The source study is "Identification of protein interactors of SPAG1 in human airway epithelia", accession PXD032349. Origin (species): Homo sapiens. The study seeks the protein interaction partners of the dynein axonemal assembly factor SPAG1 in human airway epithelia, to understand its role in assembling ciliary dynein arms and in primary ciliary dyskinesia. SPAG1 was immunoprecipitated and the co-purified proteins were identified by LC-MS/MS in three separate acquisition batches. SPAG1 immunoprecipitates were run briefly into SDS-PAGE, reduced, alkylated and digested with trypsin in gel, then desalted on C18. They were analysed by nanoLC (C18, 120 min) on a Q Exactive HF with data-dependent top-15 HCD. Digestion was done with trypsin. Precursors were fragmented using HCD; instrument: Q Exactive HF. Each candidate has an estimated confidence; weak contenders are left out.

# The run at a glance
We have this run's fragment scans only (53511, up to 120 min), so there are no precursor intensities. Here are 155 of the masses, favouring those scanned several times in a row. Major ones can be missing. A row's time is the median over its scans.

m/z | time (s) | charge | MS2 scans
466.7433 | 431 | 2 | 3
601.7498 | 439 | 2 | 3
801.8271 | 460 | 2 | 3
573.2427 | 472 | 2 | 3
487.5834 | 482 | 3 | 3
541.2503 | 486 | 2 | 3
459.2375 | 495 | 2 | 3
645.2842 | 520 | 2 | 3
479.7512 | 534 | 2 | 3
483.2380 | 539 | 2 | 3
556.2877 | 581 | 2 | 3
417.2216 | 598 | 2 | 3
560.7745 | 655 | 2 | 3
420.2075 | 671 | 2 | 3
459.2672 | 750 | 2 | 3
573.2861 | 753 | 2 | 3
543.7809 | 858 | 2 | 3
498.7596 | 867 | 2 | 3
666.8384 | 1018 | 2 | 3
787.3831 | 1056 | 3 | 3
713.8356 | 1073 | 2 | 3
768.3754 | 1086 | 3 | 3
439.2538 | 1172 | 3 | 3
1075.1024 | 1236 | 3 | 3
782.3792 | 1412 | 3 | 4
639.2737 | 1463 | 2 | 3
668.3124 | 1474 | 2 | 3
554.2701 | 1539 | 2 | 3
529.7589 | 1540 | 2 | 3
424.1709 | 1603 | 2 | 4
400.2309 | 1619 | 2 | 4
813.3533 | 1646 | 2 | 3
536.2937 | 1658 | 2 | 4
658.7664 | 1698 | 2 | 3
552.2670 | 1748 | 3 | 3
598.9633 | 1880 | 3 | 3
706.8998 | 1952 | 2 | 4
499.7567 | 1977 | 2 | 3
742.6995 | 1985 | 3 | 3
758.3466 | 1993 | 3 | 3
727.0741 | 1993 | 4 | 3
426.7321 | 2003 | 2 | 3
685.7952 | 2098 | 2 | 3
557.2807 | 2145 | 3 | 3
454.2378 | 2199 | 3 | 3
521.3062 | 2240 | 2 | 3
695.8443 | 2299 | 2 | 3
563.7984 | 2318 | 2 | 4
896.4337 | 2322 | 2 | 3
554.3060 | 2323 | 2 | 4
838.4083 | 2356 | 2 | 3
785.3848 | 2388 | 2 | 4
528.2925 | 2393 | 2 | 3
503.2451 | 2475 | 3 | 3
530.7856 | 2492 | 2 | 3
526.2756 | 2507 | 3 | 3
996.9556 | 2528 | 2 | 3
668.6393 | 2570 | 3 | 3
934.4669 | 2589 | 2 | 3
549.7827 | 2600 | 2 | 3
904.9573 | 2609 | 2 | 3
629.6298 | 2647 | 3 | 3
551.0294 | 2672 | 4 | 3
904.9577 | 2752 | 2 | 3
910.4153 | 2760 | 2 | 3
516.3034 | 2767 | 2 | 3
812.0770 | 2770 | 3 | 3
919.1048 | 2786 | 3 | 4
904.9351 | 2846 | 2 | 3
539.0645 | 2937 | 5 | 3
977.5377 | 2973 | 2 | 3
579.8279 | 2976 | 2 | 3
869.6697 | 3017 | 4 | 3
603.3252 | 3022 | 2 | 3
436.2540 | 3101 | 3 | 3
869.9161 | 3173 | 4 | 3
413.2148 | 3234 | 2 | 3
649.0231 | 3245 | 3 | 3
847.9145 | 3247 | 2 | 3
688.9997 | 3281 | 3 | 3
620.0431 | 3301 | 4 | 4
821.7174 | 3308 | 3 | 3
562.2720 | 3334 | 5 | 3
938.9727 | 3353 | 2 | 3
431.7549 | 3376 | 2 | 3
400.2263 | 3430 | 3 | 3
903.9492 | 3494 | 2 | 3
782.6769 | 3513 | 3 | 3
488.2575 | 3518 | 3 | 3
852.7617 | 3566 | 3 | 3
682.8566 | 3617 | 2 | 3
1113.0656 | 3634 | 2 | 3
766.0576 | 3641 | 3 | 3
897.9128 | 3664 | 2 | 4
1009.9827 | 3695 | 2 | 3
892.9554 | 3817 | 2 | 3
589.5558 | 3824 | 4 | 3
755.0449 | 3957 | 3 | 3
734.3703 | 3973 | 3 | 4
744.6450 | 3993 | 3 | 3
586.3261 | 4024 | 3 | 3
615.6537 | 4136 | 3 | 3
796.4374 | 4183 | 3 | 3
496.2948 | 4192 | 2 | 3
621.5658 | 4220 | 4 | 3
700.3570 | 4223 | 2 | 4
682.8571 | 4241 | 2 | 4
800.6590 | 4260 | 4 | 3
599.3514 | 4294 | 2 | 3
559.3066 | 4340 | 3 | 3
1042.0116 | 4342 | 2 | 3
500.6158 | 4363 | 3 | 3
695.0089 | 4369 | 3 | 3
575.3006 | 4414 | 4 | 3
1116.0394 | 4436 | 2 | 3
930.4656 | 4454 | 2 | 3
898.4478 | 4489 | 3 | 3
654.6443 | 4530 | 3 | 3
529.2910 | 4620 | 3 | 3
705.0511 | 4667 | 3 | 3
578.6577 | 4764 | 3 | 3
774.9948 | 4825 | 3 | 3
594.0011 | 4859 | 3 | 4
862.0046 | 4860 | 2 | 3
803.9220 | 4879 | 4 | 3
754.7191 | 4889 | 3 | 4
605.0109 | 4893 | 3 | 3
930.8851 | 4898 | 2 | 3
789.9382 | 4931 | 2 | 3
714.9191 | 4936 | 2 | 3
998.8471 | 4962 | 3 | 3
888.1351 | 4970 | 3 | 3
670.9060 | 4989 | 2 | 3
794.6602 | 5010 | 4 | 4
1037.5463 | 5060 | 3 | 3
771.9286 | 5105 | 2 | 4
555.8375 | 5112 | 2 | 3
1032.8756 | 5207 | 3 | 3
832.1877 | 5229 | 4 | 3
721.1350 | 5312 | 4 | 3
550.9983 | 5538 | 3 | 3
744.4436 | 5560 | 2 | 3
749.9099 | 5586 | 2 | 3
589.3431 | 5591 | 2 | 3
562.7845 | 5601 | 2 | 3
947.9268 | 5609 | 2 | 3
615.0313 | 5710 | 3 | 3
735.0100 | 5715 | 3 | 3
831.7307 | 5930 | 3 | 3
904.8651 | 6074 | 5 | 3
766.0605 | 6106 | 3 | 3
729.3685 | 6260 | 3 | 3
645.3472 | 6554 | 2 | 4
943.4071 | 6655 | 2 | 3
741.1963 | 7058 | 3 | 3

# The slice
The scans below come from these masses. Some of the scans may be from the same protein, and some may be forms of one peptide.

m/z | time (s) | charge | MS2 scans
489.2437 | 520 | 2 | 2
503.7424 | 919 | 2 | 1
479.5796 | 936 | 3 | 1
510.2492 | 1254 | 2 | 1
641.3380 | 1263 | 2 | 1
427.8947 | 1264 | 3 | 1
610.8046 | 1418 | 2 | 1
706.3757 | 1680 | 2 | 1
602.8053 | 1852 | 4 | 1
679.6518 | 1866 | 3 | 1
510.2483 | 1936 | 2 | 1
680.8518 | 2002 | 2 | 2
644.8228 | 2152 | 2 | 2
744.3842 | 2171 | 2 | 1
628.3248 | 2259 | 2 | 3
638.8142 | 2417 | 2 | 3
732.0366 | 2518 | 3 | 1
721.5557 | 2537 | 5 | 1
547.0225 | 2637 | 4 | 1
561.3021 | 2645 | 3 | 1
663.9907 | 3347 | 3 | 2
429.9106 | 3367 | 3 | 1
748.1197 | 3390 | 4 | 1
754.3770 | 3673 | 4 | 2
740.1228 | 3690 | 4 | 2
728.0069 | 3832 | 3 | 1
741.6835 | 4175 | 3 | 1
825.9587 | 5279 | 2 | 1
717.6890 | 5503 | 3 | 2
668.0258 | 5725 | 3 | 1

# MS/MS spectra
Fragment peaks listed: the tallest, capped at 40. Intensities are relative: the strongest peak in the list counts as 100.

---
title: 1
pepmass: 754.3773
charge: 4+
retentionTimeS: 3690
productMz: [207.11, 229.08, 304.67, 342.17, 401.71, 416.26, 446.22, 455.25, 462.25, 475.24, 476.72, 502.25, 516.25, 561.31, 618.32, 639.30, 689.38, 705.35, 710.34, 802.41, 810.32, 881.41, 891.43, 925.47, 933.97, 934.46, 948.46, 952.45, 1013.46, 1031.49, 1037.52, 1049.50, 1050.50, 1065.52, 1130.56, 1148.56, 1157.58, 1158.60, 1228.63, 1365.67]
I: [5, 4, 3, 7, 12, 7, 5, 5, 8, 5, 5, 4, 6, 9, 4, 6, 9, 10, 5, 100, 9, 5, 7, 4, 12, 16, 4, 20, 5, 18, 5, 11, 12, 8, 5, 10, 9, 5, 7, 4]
Sequence: GPH[Carbamidomethyl]LVQSDGTVPFWAHAGNAIPSSDQIR, 45%; or [Carbamidomethyl]-GPHLVQSDGTVPFWAHAGNAIPSSDQIR, 25%; or anything else, 30%
Same sequence; the site is what is uncertain.
From: Protein ERGIC-53 (LMAN1, P49257), if the peptide is right
Identified fragments (top candidate): y(7) (802.41), b(10)-H2O (1031.49), y(17)(2+)+i (934.46), y(17)(2+) (933.97), b(20)(2+) (1050.50), y(7)(2+) (401.71), b(10) (1049.50), b(11) (1148.56), y(6) (705.35), b(5) (561.31), b(6) (689.38), b(4) (462.25), y(12) (1228.63), y(3) (416.26), b(8) (891.43), b(10)-H2O(2+) (516.25), internal-PFWAH (639.30), b(11)-H2O (1130.56), internal-PFWAHA (710.34), b(8)(2+) (446.22), y(5) (618.32), b(9) (948.46)

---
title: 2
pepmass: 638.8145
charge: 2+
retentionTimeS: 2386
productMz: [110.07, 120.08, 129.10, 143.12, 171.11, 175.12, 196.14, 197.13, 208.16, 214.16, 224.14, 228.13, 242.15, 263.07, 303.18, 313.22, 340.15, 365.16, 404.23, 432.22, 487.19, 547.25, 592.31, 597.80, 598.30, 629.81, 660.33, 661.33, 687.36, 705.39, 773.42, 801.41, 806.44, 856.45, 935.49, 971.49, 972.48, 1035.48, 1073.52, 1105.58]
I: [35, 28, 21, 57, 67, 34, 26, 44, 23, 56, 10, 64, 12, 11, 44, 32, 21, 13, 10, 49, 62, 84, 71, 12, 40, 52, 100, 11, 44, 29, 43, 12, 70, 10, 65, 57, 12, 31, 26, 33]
Sequence: QLDM[Oxidation]ILDEQR, 99%
From: Protein ERGIC-53 (LMAN1, P49257)
Identified fragments: y(5) (660.33), y(4) (547.25), b(4)-NH3 (487.19), y(8)-CH4SO (971.49), a(2) (214.16), precursor-H2O(2+) (629.81), y(3) (432.22), y(2) (303.18), y(6) (773.42), y(1) (175.12), y(8) (1035.48), b(3)-NH3 (340.15), b(2) (242.15), b(2)-H2O (224.14)

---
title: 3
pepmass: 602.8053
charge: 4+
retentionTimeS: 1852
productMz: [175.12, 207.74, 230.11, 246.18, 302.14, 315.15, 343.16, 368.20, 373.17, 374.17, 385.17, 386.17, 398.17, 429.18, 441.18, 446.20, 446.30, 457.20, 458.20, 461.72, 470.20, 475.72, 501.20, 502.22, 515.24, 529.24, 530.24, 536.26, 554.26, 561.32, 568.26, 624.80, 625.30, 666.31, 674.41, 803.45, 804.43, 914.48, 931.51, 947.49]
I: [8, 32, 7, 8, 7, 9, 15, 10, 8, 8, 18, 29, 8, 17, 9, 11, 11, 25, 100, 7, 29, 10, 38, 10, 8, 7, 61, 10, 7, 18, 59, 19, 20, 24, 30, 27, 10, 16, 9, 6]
Sequence: [Acetyl]-RGAGM[Oxidation]PGQHGQITQQELDTVVK, 20%; or [Acetyl]-RGAGMP[Oxidation]GQHGQITQQELDTVVK, 10%; or anything else, 70%
Same sequence; the site is what is uncertain.
From: Protein ERGIC-53 (LMAN1, P49257), if the peptide is right
Identified fragments (top candidate): b(11)(2+) (568.26), y(6) (674.41), y(7) (803.45), b(13)-H2O(2+) (666.31), b(12)(2+)+i (625.30), b(12)(2+) (624.80), y(5) (561.32), y(8)-NH3 (914.48), b(7)(2+) (343.16), y(4) (446.30), b(9)(2+) (475.72), y(8) (931.51), y(2) (246.18)

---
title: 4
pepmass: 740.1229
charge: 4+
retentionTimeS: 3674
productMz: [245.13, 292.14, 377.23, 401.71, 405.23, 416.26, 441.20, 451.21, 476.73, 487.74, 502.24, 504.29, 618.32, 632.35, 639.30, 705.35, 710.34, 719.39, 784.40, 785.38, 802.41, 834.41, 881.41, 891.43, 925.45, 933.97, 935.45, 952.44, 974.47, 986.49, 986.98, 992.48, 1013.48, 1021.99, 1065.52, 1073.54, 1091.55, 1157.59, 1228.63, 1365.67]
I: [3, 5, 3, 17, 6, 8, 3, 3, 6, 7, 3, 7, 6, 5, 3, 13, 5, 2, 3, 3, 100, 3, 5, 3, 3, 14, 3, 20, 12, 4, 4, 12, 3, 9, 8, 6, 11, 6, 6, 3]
Sequence: GPHLVQSDGTVPFWAHAGNAIPSSDQIR, 99%
From: Protein ERGIC-53 (LMAN1, P49257)
Identified fragments: y(7) (802.41), y(7)(2+) (401.71), y(17)(2+) (933.97), y(6) (705.35), b(10)-H2O (974.47), b(10) (992.48), b(11) (1091.55), b(20)(2+) (1021.99), y(3) (416.26), b(10)-H2O(2+) (487.74), b(5) (504.29), b(11)-H2O (1073.54), y(11) (1157.59), y(12) (1228.63), y(5) (618.32), b(4) (405.23), b(6) (632.35), internal-PFWAHA (710.34), b(3) (292.14), precursor(3+) (986.49), internal-PFWA (502.24), y(7)-NH3 (785.38), b(8) (834.41), y(7)-H2O (784.40), internal-PFWAH (639.30), a(4) (377.23), internal-PF (245.13), b(20)-NH3(2+) (1013.48), b(9) (891.43), y(17)-NH3(2+) (925.45), b(7) (719.39)

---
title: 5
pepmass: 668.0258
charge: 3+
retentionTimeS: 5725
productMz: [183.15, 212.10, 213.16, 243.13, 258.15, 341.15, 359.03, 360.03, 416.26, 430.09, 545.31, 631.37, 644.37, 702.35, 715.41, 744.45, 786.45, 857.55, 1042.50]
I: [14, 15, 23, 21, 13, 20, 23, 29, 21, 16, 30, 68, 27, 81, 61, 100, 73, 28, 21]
Sequence: LVSQDNFGLELAAVEAAVR, 90%
From: Spectrin beta chain, non-erythrocytic 2 (SPTBN2, O15020)
Identified fragments: y(8) (786.45), y(7) (715.41), y(5) (545.31), y(6) (644.37), b(2) (213.16), y(4) (416.26)

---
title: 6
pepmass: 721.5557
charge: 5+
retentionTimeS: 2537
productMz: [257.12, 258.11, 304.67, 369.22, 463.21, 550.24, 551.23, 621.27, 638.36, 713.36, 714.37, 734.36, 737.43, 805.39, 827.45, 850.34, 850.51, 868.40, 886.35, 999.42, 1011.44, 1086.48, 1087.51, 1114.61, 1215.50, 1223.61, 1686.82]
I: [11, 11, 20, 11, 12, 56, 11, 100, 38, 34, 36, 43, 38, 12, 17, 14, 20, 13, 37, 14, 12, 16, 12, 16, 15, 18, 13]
Sequence: KNNPAIVIIGNNGQIHYDHQNDGASQALASC[Carbamidomethyl]QR, 90%
From: Protein ERGIC-53 (LMAN1, P49257)
Identified fragments: y(5) (621.27), y(4) (550.24), y(6) (734.36), b(6) (638.36), b(7) (737.43), b(8) (850.51), y(3) (463.21), y(7) (805.39), b(7)(2+) (369.22)

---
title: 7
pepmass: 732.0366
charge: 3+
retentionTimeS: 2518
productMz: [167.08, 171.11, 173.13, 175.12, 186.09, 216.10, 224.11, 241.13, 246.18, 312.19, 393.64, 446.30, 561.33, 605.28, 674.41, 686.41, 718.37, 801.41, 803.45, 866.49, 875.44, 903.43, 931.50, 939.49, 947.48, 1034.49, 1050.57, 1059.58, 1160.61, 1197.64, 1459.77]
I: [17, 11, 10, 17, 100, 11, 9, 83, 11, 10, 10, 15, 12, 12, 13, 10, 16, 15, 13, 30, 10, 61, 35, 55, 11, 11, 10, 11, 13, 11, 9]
Sequence: GAGMPGQHGQITQQELDTVVK, 99%
From: Protein ERGIC-53 (LMAN1, P49257)
Identified fragments: b(3) (186.09), y(17)(2+) (939.49), y(8) (931.50), y(4) (446.30), y(6) (674.41), y(10) (1160.61), y(7) (803.45), y(5) (561.33), internal-PGQHGQ (605.28), b(11) (1034.49), y(2) (246.18), y(9) (1059.58), y(3)(2+) (173.13)

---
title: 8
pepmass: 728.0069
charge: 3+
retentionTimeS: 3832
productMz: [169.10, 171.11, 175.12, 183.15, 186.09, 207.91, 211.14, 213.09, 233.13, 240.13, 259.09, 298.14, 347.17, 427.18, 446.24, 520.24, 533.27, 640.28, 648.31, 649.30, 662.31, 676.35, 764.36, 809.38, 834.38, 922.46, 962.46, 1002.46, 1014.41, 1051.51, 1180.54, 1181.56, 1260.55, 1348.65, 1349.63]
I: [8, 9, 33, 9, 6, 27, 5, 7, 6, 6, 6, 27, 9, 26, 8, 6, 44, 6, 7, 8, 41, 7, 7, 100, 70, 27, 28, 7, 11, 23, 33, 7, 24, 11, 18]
Sequence: GHPDLQ[Deamidated]GQPAEEIFESVGDR, 50%; or GHPDLQGQ[Deamidated]PAEEIFESVGDR, 45%
Same sequence; the site is what is uncertain.
From: Protein ERGIC-53 (LMAN1, P49257)
Identified fragments (top candidate): y(7) (809.38), b(8) (834.38), y(5) (533.27), y(6) (662.31), y(1) (175.12), y(10) (1180.54), internal-PAE (298.14), y(8) (922.46), internal-PAEE (427.18), b(12) (1260.55), y(9) (1051.51), y(12) (1348.65), y(3) (347.17), internal-PA (169.10), b(6) (649.30), y(4) (446.24), b(10) (1002.46), internal-PD (213.09), internal-EE (259.09), internal-GQ (186.09)

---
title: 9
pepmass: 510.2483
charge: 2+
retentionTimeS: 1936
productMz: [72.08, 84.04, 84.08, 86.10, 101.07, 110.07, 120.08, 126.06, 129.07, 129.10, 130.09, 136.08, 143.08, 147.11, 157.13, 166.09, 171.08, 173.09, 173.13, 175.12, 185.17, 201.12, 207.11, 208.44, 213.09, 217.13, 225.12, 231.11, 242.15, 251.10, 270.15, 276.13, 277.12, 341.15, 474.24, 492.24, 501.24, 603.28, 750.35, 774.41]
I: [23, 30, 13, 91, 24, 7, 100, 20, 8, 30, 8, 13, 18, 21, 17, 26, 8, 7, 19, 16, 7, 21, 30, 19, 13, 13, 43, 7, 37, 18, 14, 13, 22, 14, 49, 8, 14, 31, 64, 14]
Sequence: [Acetyl]-QVFEGQNR, 85%; or anything else, 15%
From: Protein ERGIC-53 (LMAN1, P49257)
Identified fragments: immonium F (120.08), y(6) (750.35), y(4) (474.24), a(2) (242.15), b(5) (603.28), immonium E-H2O (84.04), immonium Q (101.07), immonium V (72.08), a(1) (143.08), y(1) (175.12), b(2) (270.15), precursor-H2O(2+) (501.24), b(1) (171.08)

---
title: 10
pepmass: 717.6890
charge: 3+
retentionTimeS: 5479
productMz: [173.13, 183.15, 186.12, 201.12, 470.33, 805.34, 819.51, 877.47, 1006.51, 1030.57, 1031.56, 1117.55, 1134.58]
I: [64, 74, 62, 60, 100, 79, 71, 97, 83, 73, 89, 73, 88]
Sequence: NVDM[Oxidation]LSELVQEYDEPILK, 90%
From: Nucleosome assembly protein 1-like 4 (NAP1L4, Q99733)
Identified fragments: y(4) (470.33), y(7) (877.47), y(9) (1134.58), y(8) (1006.51), b(7) (805.34), y(9)-NH3 (1117.55), a(2) (186.12)

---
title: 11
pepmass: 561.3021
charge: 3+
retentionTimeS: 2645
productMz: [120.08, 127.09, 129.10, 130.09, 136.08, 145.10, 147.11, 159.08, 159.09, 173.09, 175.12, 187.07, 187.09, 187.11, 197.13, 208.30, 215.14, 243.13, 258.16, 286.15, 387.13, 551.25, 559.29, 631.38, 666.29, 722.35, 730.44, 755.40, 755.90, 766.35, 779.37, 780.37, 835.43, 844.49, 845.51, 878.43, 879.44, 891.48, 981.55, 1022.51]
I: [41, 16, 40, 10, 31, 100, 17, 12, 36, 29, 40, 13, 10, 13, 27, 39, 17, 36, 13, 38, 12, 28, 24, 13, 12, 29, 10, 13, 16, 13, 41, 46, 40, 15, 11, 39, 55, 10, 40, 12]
Sequence: TAGEITQHNVTELLR, 90%
From: Dynein axonemal assembly factor 3 (DNAAF3, Q8N9W5)
Identified fragments: a(2) (145.10), y(8) (981.55), y(1) (175.12), b(2) (173.09), y(13)(2+)+i (755.90), y(7) (844.49), y(5) (631.38), y(13)(2+) (755.40), y(6) (730.44)

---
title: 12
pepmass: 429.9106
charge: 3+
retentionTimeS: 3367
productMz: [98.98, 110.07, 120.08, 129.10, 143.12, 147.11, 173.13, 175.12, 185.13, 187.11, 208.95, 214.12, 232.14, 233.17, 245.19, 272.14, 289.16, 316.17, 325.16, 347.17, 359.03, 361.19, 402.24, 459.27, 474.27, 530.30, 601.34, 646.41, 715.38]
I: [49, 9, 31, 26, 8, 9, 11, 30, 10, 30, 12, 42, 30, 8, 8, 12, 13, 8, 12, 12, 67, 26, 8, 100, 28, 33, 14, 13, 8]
Sequence: VNFLVNAAGINR, 99%
From: 3-oxoacyl-[acyl-carrier-protein] reductase (CBR4, Q8N4T8)
Identified fragments: y(4) (459.27), b(2) (214.12), y(5) (530.30), immonium F (120.08), y(1) (175.12), b(4) (474.27), b(3) (361.19), y(6) (601.34), y(2) (289.16), y(2)-NH3 (272.14), y(7) (715.38), y(3) (402.24)

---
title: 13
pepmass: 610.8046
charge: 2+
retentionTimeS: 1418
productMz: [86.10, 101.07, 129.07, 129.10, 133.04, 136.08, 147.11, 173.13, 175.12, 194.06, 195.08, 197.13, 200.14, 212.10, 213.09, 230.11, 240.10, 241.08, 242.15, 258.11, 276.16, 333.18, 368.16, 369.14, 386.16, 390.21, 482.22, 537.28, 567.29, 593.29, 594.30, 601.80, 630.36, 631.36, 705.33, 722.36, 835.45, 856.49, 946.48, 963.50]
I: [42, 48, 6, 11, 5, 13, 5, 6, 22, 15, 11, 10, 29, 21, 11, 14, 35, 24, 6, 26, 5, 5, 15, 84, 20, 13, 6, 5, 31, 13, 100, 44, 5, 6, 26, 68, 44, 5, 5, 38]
Sequence: QEQLQGFNTR, 99%
From: Dynein axonemal assembly factor 3 (DNAAF3, Q8N9W5)
Identified fragments: y(5) (594.30), b(3)-NH3 (369.14), y(6) (722.36), a(1) (101.07), precursor-H2O(2+) (601.80), y(7) (835.45), immonium L/I (86.10), y(8) (963.50), b(2)-H2O (240.10), b(2) (258.11), y(6)-NH3 (705.33), b(2)-NH3 (241.08), y(1) (175.12), b(3) (386.16), b(3)-H2O (368.16), a(2) (230.11), y(3) (390.21), internal-QL (242.15), b(4)-NH3 (482.22), y(8)-NH3 (946.48), y(4) (537.28), y(2) (276.16)

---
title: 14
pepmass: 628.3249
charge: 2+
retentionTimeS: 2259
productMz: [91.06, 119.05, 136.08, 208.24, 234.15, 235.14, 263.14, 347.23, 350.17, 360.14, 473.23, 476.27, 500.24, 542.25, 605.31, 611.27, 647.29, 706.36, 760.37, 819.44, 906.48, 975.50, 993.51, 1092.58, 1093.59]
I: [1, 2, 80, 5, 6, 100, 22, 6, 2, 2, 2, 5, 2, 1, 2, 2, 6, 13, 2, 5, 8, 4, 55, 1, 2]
Sequence: YVSSLTEEISK, 99%
From: Protein ERGIC-53 (LMAN1, P49257)
Identified fragments: a(2) (235.14), immonium Y (136.08), y(9) (993.51), b(2) (263.14), y(6) (706.36), y(8) (906.48), y(3) (347.23), y(2) (234.15), y(7) (819.44), y(4) (476.27), y(9)-H2O (975.50), internal-TEE (360.14), internal-LTEE (473.23), y(5) (605.31), b(3) (350.17), y(10)+i (1093.59), y(10) (1092.58)

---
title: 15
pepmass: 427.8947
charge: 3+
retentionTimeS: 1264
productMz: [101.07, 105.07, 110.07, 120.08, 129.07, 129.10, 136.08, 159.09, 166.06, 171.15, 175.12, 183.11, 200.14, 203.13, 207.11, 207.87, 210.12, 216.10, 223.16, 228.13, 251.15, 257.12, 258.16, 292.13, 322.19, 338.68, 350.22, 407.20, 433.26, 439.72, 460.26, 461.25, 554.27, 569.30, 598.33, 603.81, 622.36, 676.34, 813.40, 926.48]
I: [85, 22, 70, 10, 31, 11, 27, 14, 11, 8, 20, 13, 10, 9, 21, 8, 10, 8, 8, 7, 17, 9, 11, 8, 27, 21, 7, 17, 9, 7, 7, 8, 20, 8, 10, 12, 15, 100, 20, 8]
Sequence: GAQVIHPQEFR, 99%
From: Dynein axonemal assembly factor 3 (DNAAF3, Q8N9W5)
Identified fragments: y(5) (676.34), a(2) (101.07), immonium H (110.07), b(2) (129.07), y(2) (322.19), y(5)(2+) (338.68), y(1) (175.12), y(6) (813.40), internal-IH (251.15), y(6)(2+) (407.20), immonium F (120.08), internal-QV-CO (200.14), b(3) (257.12), y(7) (926.48), internal-IH-CO (223.16), internal-VIH (350.22), internal-QV (228.13)

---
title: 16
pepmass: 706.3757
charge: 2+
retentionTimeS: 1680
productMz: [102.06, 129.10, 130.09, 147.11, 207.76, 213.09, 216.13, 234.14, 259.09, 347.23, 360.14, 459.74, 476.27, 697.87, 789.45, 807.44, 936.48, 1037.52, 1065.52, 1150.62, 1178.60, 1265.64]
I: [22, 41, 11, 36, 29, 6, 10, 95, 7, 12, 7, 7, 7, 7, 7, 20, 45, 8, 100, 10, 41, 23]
Against scan 14, the neutral mass is about 156.10 Da heavier. The peaks in common include that scan's y(2), y(3) and y(4).
Sequence: RYVSSLTEEISK, 90%
From: Protein ERGIC-53 (LMAN1, P49257)
Identified fragments: b(9) (1065.52), y(2) (234.14), b(8) (936.48), b(10) (1178.60), y(1)-H2O (129.10), y(1) (147.11), b(11) (1265.64), immonium E (102.06), b(7) (807.44), y(3) (347.23), y(1)-NH3 (130.09), y(2)-H2O (216.13), internal-TEE (360.14), b(8)-H2O(2+) (459.74), y(4) (476.27), precursor-NH3(2+) (697.87)

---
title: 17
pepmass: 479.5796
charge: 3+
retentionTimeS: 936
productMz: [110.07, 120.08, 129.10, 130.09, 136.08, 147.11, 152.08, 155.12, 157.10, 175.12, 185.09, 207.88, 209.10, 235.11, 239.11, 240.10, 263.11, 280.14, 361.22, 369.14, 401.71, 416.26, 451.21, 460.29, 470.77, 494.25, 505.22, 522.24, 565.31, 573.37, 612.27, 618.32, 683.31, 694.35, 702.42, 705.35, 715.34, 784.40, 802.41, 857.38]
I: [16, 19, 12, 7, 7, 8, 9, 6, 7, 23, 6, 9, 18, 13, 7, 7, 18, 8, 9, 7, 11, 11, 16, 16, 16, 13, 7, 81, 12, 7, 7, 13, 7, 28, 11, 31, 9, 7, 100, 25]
Against scan 4, the neutral mass is about 1520.75 Da lighter. The peaks in common include scan 4's y(3), y(5), y(6), y(7) and y(7)(2+).
Sequence: AHAGNAIPSSDQIR, 99%
From: Protein ERGIC-53 (LMAN1, P49257)
Identified fragments: y(7) (802.41), b(6) (522.24), y(6) (705.35), y(1) (175.12), b(2) (209.10), b(5) (451.21), immonium H (110.07), a(6) (494.25), y(5) (618.32), y(7)(2+) (401.71), y(3) (416.26), b(3) (280.14), b(6)-NH3 (505.22), internal-PS-CO (157.10), y(7)-H2O (784.40), internal-PS (185.09)

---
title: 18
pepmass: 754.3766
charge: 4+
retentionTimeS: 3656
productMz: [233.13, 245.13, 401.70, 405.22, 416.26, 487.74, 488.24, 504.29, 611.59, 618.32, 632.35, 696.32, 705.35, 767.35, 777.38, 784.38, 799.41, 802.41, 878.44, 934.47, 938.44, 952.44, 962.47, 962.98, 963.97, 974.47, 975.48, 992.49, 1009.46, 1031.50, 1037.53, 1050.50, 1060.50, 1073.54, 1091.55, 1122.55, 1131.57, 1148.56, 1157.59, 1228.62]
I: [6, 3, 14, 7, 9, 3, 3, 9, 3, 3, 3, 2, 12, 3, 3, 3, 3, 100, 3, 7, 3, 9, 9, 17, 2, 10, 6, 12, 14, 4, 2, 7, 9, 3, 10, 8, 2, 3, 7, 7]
Sequence: GPHLVQSDGTVPFWAH[Carbamidomethyl]AGNAIPSSDQIR, 35%; or anything else, 65%
From: Protein ERGIC-53 (LMAN1, P49257), if the peptide is right
Identified fragments: y(7) (802.41), y(7)(2+) (401.70), y(6) (705.35), b(10) (992.49), b(11) (1091.55), b(10)-H2O (974.47), y(17)(2+) (962.47), b(5) (504.29), y(3) (416.26), b(20)(2+) (1050.50), b(4) (405.22), y(11) (1157.59), y(12) (1228.62), y(21)(2+) (1148.56), b(10)-H2O(2+)+i (488.24), y(5) (618.32), y(7)-H2O (784.38), b(11)-H2O (1073.54), internal-PF (245.13), b(6) (632.35), b(10)-H2O(2+) (487.74), internal-PFWAH[Carbamidomethyl] (696.32)

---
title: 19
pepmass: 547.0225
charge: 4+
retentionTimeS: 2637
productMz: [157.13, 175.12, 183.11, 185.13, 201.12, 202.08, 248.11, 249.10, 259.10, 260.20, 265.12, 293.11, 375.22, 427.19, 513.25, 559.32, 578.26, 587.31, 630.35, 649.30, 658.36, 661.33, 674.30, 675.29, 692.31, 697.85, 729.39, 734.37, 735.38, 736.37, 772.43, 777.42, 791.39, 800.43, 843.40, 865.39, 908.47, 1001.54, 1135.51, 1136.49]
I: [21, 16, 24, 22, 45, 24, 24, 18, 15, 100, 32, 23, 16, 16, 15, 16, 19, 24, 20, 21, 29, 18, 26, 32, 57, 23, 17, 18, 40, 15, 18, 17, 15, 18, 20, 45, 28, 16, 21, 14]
Sequence: QHPGSAGGVYETTQHFIDIK, 90%
From: Protein ERGIC-53 (LMAN1, P49257)
Identified fragments: y(2) (260.20), b(8) (692.31), b(8)-NH3 (675.29), b(8)-H2O (674.30), b(2)-H2O (248.11), y(11)(2+) (697.85), b(6) (578.26), b(2)-NH3 (249.10), y(6) (772.43), internal-PGSAGG (427.19), y(3) (375.22), y(8) (1001.54), internal-HFID (513.25), b(9) (791.39)

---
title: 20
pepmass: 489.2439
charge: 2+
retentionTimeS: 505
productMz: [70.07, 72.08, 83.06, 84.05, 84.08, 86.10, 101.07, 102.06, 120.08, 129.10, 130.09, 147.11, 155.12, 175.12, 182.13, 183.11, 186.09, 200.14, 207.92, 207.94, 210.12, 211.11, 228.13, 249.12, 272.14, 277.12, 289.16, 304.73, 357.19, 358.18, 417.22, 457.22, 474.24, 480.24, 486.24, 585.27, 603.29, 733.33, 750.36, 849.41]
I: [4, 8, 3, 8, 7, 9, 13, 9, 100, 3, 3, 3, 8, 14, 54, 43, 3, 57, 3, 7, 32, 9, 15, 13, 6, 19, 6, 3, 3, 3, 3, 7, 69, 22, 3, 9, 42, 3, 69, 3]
Against scan 9, this peptide measures about 42.01 Da lighter. Recurring here: that scan's y(1), y(4) and y(6). Moved by the same mass: that scan's b(2) to 228.13.
Sequence: QVFEGQNR, 99%
From: Protein ERGIC-53 (LMAN1, P49257)
Identified fragments: immonium F (120.08), y(6) (750.36), y(4) (474.24), a(2) (200.14), y(5) (603.29), b(2)-H2O (210.12), precursor-H2O(2+) (480.24), internal-FE (277.12), b(2) (228.13), y(1) (175.12), internal-FE-CO (249.12), a(1) (101.07), immonium E (102.06), y(5)-H2O (585.27), b(2)-NH3 (211.11), immonium E-H2O (84.05), immonium V (72.08), y(4)-NH3 (457.22), y(2)-NH3 (272.14), y(2) (289.16), y(6)-NH3 (733.33), b(3)-NH3 (358.18), b(3)-H2O (357.19), y(3) (417.22), internal-GQ (186.09), b(4)-H2O (486.24)

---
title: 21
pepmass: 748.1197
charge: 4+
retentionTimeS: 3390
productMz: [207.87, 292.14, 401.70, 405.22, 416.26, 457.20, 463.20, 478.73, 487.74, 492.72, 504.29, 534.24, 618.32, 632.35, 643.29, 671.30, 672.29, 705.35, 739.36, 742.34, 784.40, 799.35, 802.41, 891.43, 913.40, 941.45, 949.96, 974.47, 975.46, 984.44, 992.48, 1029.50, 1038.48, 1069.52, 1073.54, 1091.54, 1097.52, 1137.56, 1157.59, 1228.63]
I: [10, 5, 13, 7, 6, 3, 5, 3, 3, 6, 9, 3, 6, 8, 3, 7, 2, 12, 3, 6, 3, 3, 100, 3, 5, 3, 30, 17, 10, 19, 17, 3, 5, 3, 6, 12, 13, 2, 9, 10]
Sequence: GPHLVQSDGTVPFW[Dioxidation]AHAGNAIPSSDQIR, 35%; or anything else, 65%
From: Protein ERGIC-53 (LMAN1, P49257), if the peptide is right
Identified fragments: y(7) (802.41), y(17)(2+) (949.96), b(10)-H2O (974.47), b(10) (992.48), y(7)(2+) (401.70), b(11) (1091.54), y(6) (705.35), b(10)-NH3 (975.46), y(12) (1228.63), y(11) (1157.59), b(5) (504.29), b(6) (632.35), b(4) (405.22), b(11)-H2O (1073.54), y(5) (618.32), y(3) (416.26), b(3) (292.14), internal-PFW[Dioxidation] (463.20), b(9) (891.43), y(7)-H2O (784.40), internal-PFW[Dioxidation]A (534.24), y(20)-H2O(2+) (1069.52), y(17)-NH3(2+) (941.45), b(10)-H2O(2+) (487.74)

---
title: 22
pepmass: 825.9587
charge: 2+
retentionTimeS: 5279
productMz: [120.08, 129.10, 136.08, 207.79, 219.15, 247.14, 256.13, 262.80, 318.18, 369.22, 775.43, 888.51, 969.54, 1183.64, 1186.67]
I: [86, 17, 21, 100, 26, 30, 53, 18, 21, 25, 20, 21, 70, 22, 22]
Sequence: FVAFGQLIEGTEVLK, 90%
From: Probable inactive peptidyl-prolyl cis-trans isomerase-like 6 (PPIL6, Q8IXY8)
Identified fragments: immonium F (120.08), b(2) (247.14), a(2) (219.15), y(11) (1186.67), b(3) (318.18), y(8) (888.51), y(7) (775.43), y(1)-H2O (129.10)

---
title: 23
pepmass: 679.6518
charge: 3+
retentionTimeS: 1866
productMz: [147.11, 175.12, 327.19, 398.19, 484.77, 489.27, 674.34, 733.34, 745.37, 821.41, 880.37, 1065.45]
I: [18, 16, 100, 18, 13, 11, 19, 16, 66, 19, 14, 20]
Sequence: M[Oxidation]HLLYAVQGQM[Oxidation]DEDVQK, 99%
From: Ankycorbin (RAI14, Q9P0K7)
Identified fragments: b(6) (745.37), y(9) (1065.45), b(5) (674.34), y(1) (147.11), b(3) (398.19), y(6) (733.34), y(7) (880.37), y(4) (489.27)

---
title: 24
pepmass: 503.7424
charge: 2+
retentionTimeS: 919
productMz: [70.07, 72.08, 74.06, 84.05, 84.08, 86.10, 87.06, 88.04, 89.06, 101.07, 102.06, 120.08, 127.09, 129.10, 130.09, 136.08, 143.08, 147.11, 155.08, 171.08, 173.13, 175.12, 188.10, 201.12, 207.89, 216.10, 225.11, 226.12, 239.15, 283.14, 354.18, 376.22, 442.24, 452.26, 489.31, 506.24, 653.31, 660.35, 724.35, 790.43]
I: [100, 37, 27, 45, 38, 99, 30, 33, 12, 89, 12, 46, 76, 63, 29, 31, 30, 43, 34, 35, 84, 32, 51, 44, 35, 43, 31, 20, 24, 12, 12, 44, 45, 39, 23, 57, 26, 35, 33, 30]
Sequence: GPQAFPM[Oxidation]SR, 99%
From: Dynein axonemal assembly factor 3 (DNAAF3, Q8N9W5)
Identified fragments: immonium P (70.07), immonium Q (101.07), a(2) (127.09), y(4) (506.24), immonium F (120.08), y(4)-CH4SO (442.24), immonium Q-NH3 (84.05), y(6)-CH4SO (660.35), b(2) (155.08), y(6) (724.35), y(1) (175.12), y(5) (653.31), b(4) (354.18), b(3) (283.14)

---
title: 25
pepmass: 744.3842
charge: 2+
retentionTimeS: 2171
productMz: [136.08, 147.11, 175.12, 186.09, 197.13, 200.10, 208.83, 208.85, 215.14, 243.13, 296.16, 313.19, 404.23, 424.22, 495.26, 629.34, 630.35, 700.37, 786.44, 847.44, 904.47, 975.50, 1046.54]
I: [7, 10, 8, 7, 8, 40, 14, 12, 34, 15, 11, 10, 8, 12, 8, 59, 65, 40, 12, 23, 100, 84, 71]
Sequence: ELAQAAGFAPQTGAR, 99%
From: Dynein axonemal assembly factor 3 (DNAAF3, Q8N9W5)
Identified fragments: y(9) (904.47), y(10) (975.50), y(11) (1046.54), y(6) (629.34), y(7) (700.37), internal-AQ (200.10), a(2) (215.14), y(8) (847.44), b(2) (243.13), y(8)(2+) (424.22), b(3)-H2O (296.16), internal-LAQ (313.19), y(4) (404.23), b(5)-H2O (495.26), y(1) (175.12)

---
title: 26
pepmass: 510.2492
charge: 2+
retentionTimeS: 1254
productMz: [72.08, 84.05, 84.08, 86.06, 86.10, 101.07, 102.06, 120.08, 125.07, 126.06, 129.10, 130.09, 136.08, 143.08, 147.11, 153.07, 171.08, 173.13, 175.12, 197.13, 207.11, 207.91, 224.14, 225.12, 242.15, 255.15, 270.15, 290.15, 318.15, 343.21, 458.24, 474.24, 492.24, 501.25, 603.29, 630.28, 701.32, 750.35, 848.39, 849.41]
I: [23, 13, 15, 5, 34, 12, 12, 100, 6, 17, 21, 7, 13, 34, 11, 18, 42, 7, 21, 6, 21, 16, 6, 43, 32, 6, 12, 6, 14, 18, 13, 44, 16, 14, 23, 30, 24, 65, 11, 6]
Same precursor as scan 9, but 11 min earlier. The peaks in common include that scan's b(1), b(2), y(1), y(4) and y(6).
Sequence: [Acetyl]-QVFEGQNR, 85%; or anything else, 15%
From: Protein ERGIC-53 (LMAN1, P49257)
Identified fragments: immonium F (120.08), y(6) (750.35), y(4) (474.24), b(1) (171.08), a(1) (143.08), a(2) (242.15), immonium V (72.08), y(1) (175.12), precursor-H2O(2+) (501.25), immonium E-H2O (84.05), immonium Q (101.07), b(2) (270.15), immonium E (102.06)

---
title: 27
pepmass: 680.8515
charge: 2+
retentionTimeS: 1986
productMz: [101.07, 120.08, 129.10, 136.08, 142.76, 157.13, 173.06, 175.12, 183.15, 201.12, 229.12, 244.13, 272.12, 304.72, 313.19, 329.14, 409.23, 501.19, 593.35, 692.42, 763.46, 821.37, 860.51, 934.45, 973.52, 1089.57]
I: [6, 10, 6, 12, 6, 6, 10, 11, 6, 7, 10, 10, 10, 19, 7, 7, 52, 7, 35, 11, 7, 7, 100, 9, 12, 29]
Sequence: DGVGGDPAVALPHR, 99%
From: Protein ERGIC-53 (LMAN1, P49257)
Identified fragments: y(8) (860.51), y(3) (409.23), y(5) (593.35), y(11) (1089.57), y(6) (692.42), y(1) (175.12), b(3) (272.12), b(2) (173.06), a(3) (244.13), b(4) (329.14), b(6) (501.19), y(7) (763.46)

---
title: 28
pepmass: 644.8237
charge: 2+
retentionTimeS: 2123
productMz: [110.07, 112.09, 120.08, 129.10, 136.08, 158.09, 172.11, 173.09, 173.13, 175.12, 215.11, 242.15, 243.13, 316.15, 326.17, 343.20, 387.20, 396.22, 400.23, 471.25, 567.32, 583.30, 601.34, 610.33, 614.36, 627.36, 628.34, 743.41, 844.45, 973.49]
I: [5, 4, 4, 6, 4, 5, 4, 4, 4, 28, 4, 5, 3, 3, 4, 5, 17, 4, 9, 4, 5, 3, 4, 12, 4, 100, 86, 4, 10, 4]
Sequence: SDIETELTPQR, 99%
From: Dual oxidase 1 (DUOX1, Q9NRD9)
Identified fragments: y(1) (175.12), y(7) (844.45), y(3) (400.23), y(1)-NH3 (158.09), y(8) (973.49), y(6) (743.41), y(5) (614.36), immonium R-NH3 (112.09), b(3) (316.15)

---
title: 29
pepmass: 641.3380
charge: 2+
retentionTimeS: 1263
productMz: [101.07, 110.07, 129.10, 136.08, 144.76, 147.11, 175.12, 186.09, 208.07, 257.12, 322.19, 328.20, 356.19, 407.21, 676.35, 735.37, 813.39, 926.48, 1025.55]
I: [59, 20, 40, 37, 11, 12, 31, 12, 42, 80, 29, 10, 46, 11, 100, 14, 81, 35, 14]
The same neutral mass as scan 15, in a different charge state and at about the same time. The peaks in common include that scan's b(3), y(1), y(2), y(5), y(6), y(6)(2+) and y(7).
Sequence: GAQVIHPQEFR, 99%
From: Dynein axonemal assembly factor 3 (DNAAF3, Q8N9W5)
Identified fragments: y(5) (676.35), y(6) (813.39), b(3) (257.12), a(2) (101.07), b(4) (356.19), y(7) (926.48), y(1) (175.12), y(2) (322.19), immonium H (110.07), y(8) (1025.55), y(6)(2+) (407.21), a(4) (328.20)

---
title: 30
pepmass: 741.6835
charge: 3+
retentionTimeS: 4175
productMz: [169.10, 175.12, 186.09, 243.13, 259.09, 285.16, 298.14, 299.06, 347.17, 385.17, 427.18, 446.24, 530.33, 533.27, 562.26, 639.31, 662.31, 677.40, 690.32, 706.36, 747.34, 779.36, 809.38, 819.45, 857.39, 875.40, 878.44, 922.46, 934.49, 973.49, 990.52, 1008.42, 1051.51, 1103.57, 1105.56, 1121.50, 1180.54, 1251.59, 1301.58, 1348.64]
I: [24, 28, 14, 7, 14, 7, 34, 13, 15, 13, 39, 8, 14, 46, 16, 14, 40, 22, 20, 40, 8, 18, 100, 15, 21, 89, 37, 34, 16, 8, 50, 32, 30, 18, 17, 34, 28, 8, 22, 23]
Sequence: [Acetyl]-GHPDLQGQPAEEIFESVGDR, 80%; or anything else, 20%
From: Protein ERGIC-53 (LMAN1, P49257), if the peptide is right
Identified fragments: y(7) (809.38), b(8) (875.40), y(5) (533.27), y(6) (662.31), internal-PAEE (427.18), y(8) (922.46), internal-PAE (298.14), y(9) (1051.51), y(1) (175.12), y(10) (1180.54), internal-PA (169.10), y(12) (1348.64), b(12) (1301.58), b(8)-H2O (857.39), b(6) (690.32), b(5) (562.26), y(3) (347.17), internal-PDLQGQ (639.31), internal-EE (259.09), internal-QG (186.09), y(4) (446.24), b(7) (747.34), y(11) (1251.59), internal-EI (243.13)

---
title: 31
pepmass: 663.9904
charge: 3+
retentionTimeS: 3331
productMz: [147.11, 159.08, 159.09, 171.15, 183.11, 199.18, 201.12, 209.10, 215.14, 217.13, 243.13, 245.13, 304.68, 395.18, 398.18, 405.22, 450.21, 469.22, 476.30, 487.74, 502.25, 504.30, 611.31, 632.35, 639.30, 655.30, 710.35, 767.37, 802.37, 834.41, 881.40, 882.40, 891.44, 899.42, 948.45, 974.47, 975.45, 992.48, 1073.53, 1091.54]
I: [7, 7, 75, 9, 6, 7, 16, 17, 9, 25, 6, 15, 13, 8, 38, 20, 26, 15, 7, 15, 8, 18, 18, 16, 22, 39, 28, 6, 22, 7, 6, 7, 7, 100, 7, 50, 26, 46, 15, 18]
Compared with scan 4, the neutral mass is about 967.51 Da lighter. Shared peaks include that scan's b(4), b(5), b(6), b(8), b(9), b(10) and b(11). Moved by the same mass, divided by the ion's charge: that scan's y(17)(2+) to 450.21 (y(8)(2+) here).
Sequence: GPHLVQSDGTVPFWAHAGN, 99%
From: Protein ERGIC-53 (LMAN1, P49257)
Identified fragments: y(8) (899.42), immonium W (159.09), b(10)-H2O (974.47), b(10) (992.48), y(6) (655.30), y(4) (398.18), internal-PFWAHA (710.35), y(8)(2+) (450.21), b(10)-NH3 (975.45), internal-PF-CO (217.13), y(7) (802.37), internal-PFWAH (639.30), b(4) (405.22), b(11) (1091.54), b(5) (504.30), internal-AH (209.10), b(6) (632.35), internal-TV (201.12), y(5) (469.22), b(11)-H2O (1073.53), internal-PF (245.13), b(10)-H2O(2+) (487.74), internal-PFWA (502.25), internal-WAH (395.18), a(5) (476.30), b(9) (891.44), y(8)-NH3 (882.40), b(8) (834.41), internal-GT (159.08), internal-TV-H2O (183.11)

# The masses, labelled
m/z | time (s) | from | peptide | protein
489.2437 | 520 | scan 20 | QVFEGQNR | LMAN1
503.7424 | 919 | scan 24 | GPQAFPM[Oxidation]SR | DNAAF3
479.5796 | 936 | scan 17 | AHAGNAIPSSDQIR | LMAN1
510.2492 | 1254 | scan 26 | [Acetyl]-QVFEGQNR | LMAN1
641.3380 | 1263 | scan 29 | GAQVIHPQEFR | DNAAF3
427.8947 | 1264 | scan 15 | GAQVIHPQEFR | DNAAF3
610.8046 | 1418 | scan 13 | QEQLQGFNTR | DNAAF3
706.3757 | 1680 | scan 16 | RYVSSLTEEISK | LMAN1
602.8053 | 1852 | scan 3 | [Acetyl]-RGAGM[Oxidation]PGQHGQITQQELDTVVK (only a guess) | LMAN1, if the peptide is right
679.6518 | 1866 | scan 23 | M[Oxidation]HLLYAVQGQM[Oxidation]DEDVQK | RAI14
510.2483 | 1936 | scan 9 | [Acetyl]-QVFEGQNR | LMAN1
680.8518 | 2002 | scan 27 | DGVGGDPAVALPHR | LMAN1
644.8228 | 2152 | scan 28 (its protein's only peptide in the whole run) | SDIETELTPQR | DUOX1 (rests on one peptide)
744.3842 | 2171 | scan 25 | ELAQAAGFAPQTGAR | DNAAF3
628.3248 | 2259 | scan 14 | YVSSLTEEISK | LMAN1
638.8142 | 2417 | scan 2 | QLDM[Oxidation]ILDEQR | LMAN1
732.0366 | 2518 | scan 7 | GAGMPGQHGQITQQELDTVVK | LMAN1
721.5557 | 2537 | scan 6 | KNNPAIVIIGNNGQIHYDHQNDGASQALASC[Carbamidomethyl]QR | LMAN1
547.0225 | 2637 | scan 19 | QHPGSAGGVYETTQHFIDIK | LMAN1
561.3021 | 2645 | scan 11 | TAGEITQHNVTELLR | DNAAF3
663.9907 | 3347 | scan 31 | GPHLVQSDGTVPFWAHAGN | LMAN1
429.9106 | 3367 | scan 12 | VNFLVNAAGINR | CBR4
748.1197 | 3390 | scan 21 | GPHLVQSDGTVPFW[Dioxidation]AHAGNAIPSSDQIR (only a guess) | LMAN1, if the peptide is right
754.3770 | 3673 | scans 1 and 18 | GPH[Carbamidomethyl]LVQSDGTVPFWAHAGNAIPSSDQIR (only a guess) | LMAN1, if the peptide is right
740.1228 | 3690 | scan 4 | GPHLVQSDGTVPFWAHAGNAIPSSDQIR | LMAN1
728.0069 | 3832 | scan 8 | GHPDLQ[Deamidated]GQPAEEIFESVGDR (site uncertain) | LMAN1
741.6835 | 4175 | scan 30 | [Acetyl]-GHPDLQGQPAEEIFESVGDR (uncertain) | LMAN1, if the peptide is right
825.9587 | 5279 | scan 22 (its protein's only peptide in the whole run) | FVAFGQLIEGTEVLK | PPIL6 (rests on one peptide)
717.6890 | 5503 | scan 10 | NVDM[Oxidation]LSELVQEYDEPILK | NAP1L4
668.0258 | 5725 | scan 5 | LVSQDNFGLELAAVEAAVR | SPTBN2

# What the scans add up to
- Scans 2, 4, 6, 7, 8, 9, 14, 16, 17, 19, 20, 26, 27 and 31: 12 peptides of Protein ERGIC-53 (LMAN1, P49257). These scans cover residues 31-44, 54-81, 160-192, 310-329, 333-340, 351-372, 374-394 and 421-440 of its 510 residues. Scans 1, 3, 18, 21 and 30 may belong here too.
- Scans 11, 13, 15, 24, 25 and 29: 5 peptides of Dynein axonemal assembly factor 3 (DNAAF3, Q8N9W5). These scans cover residues 180-188, 221-231, 305-319, 420-429 and 432-446 of its 541 residues.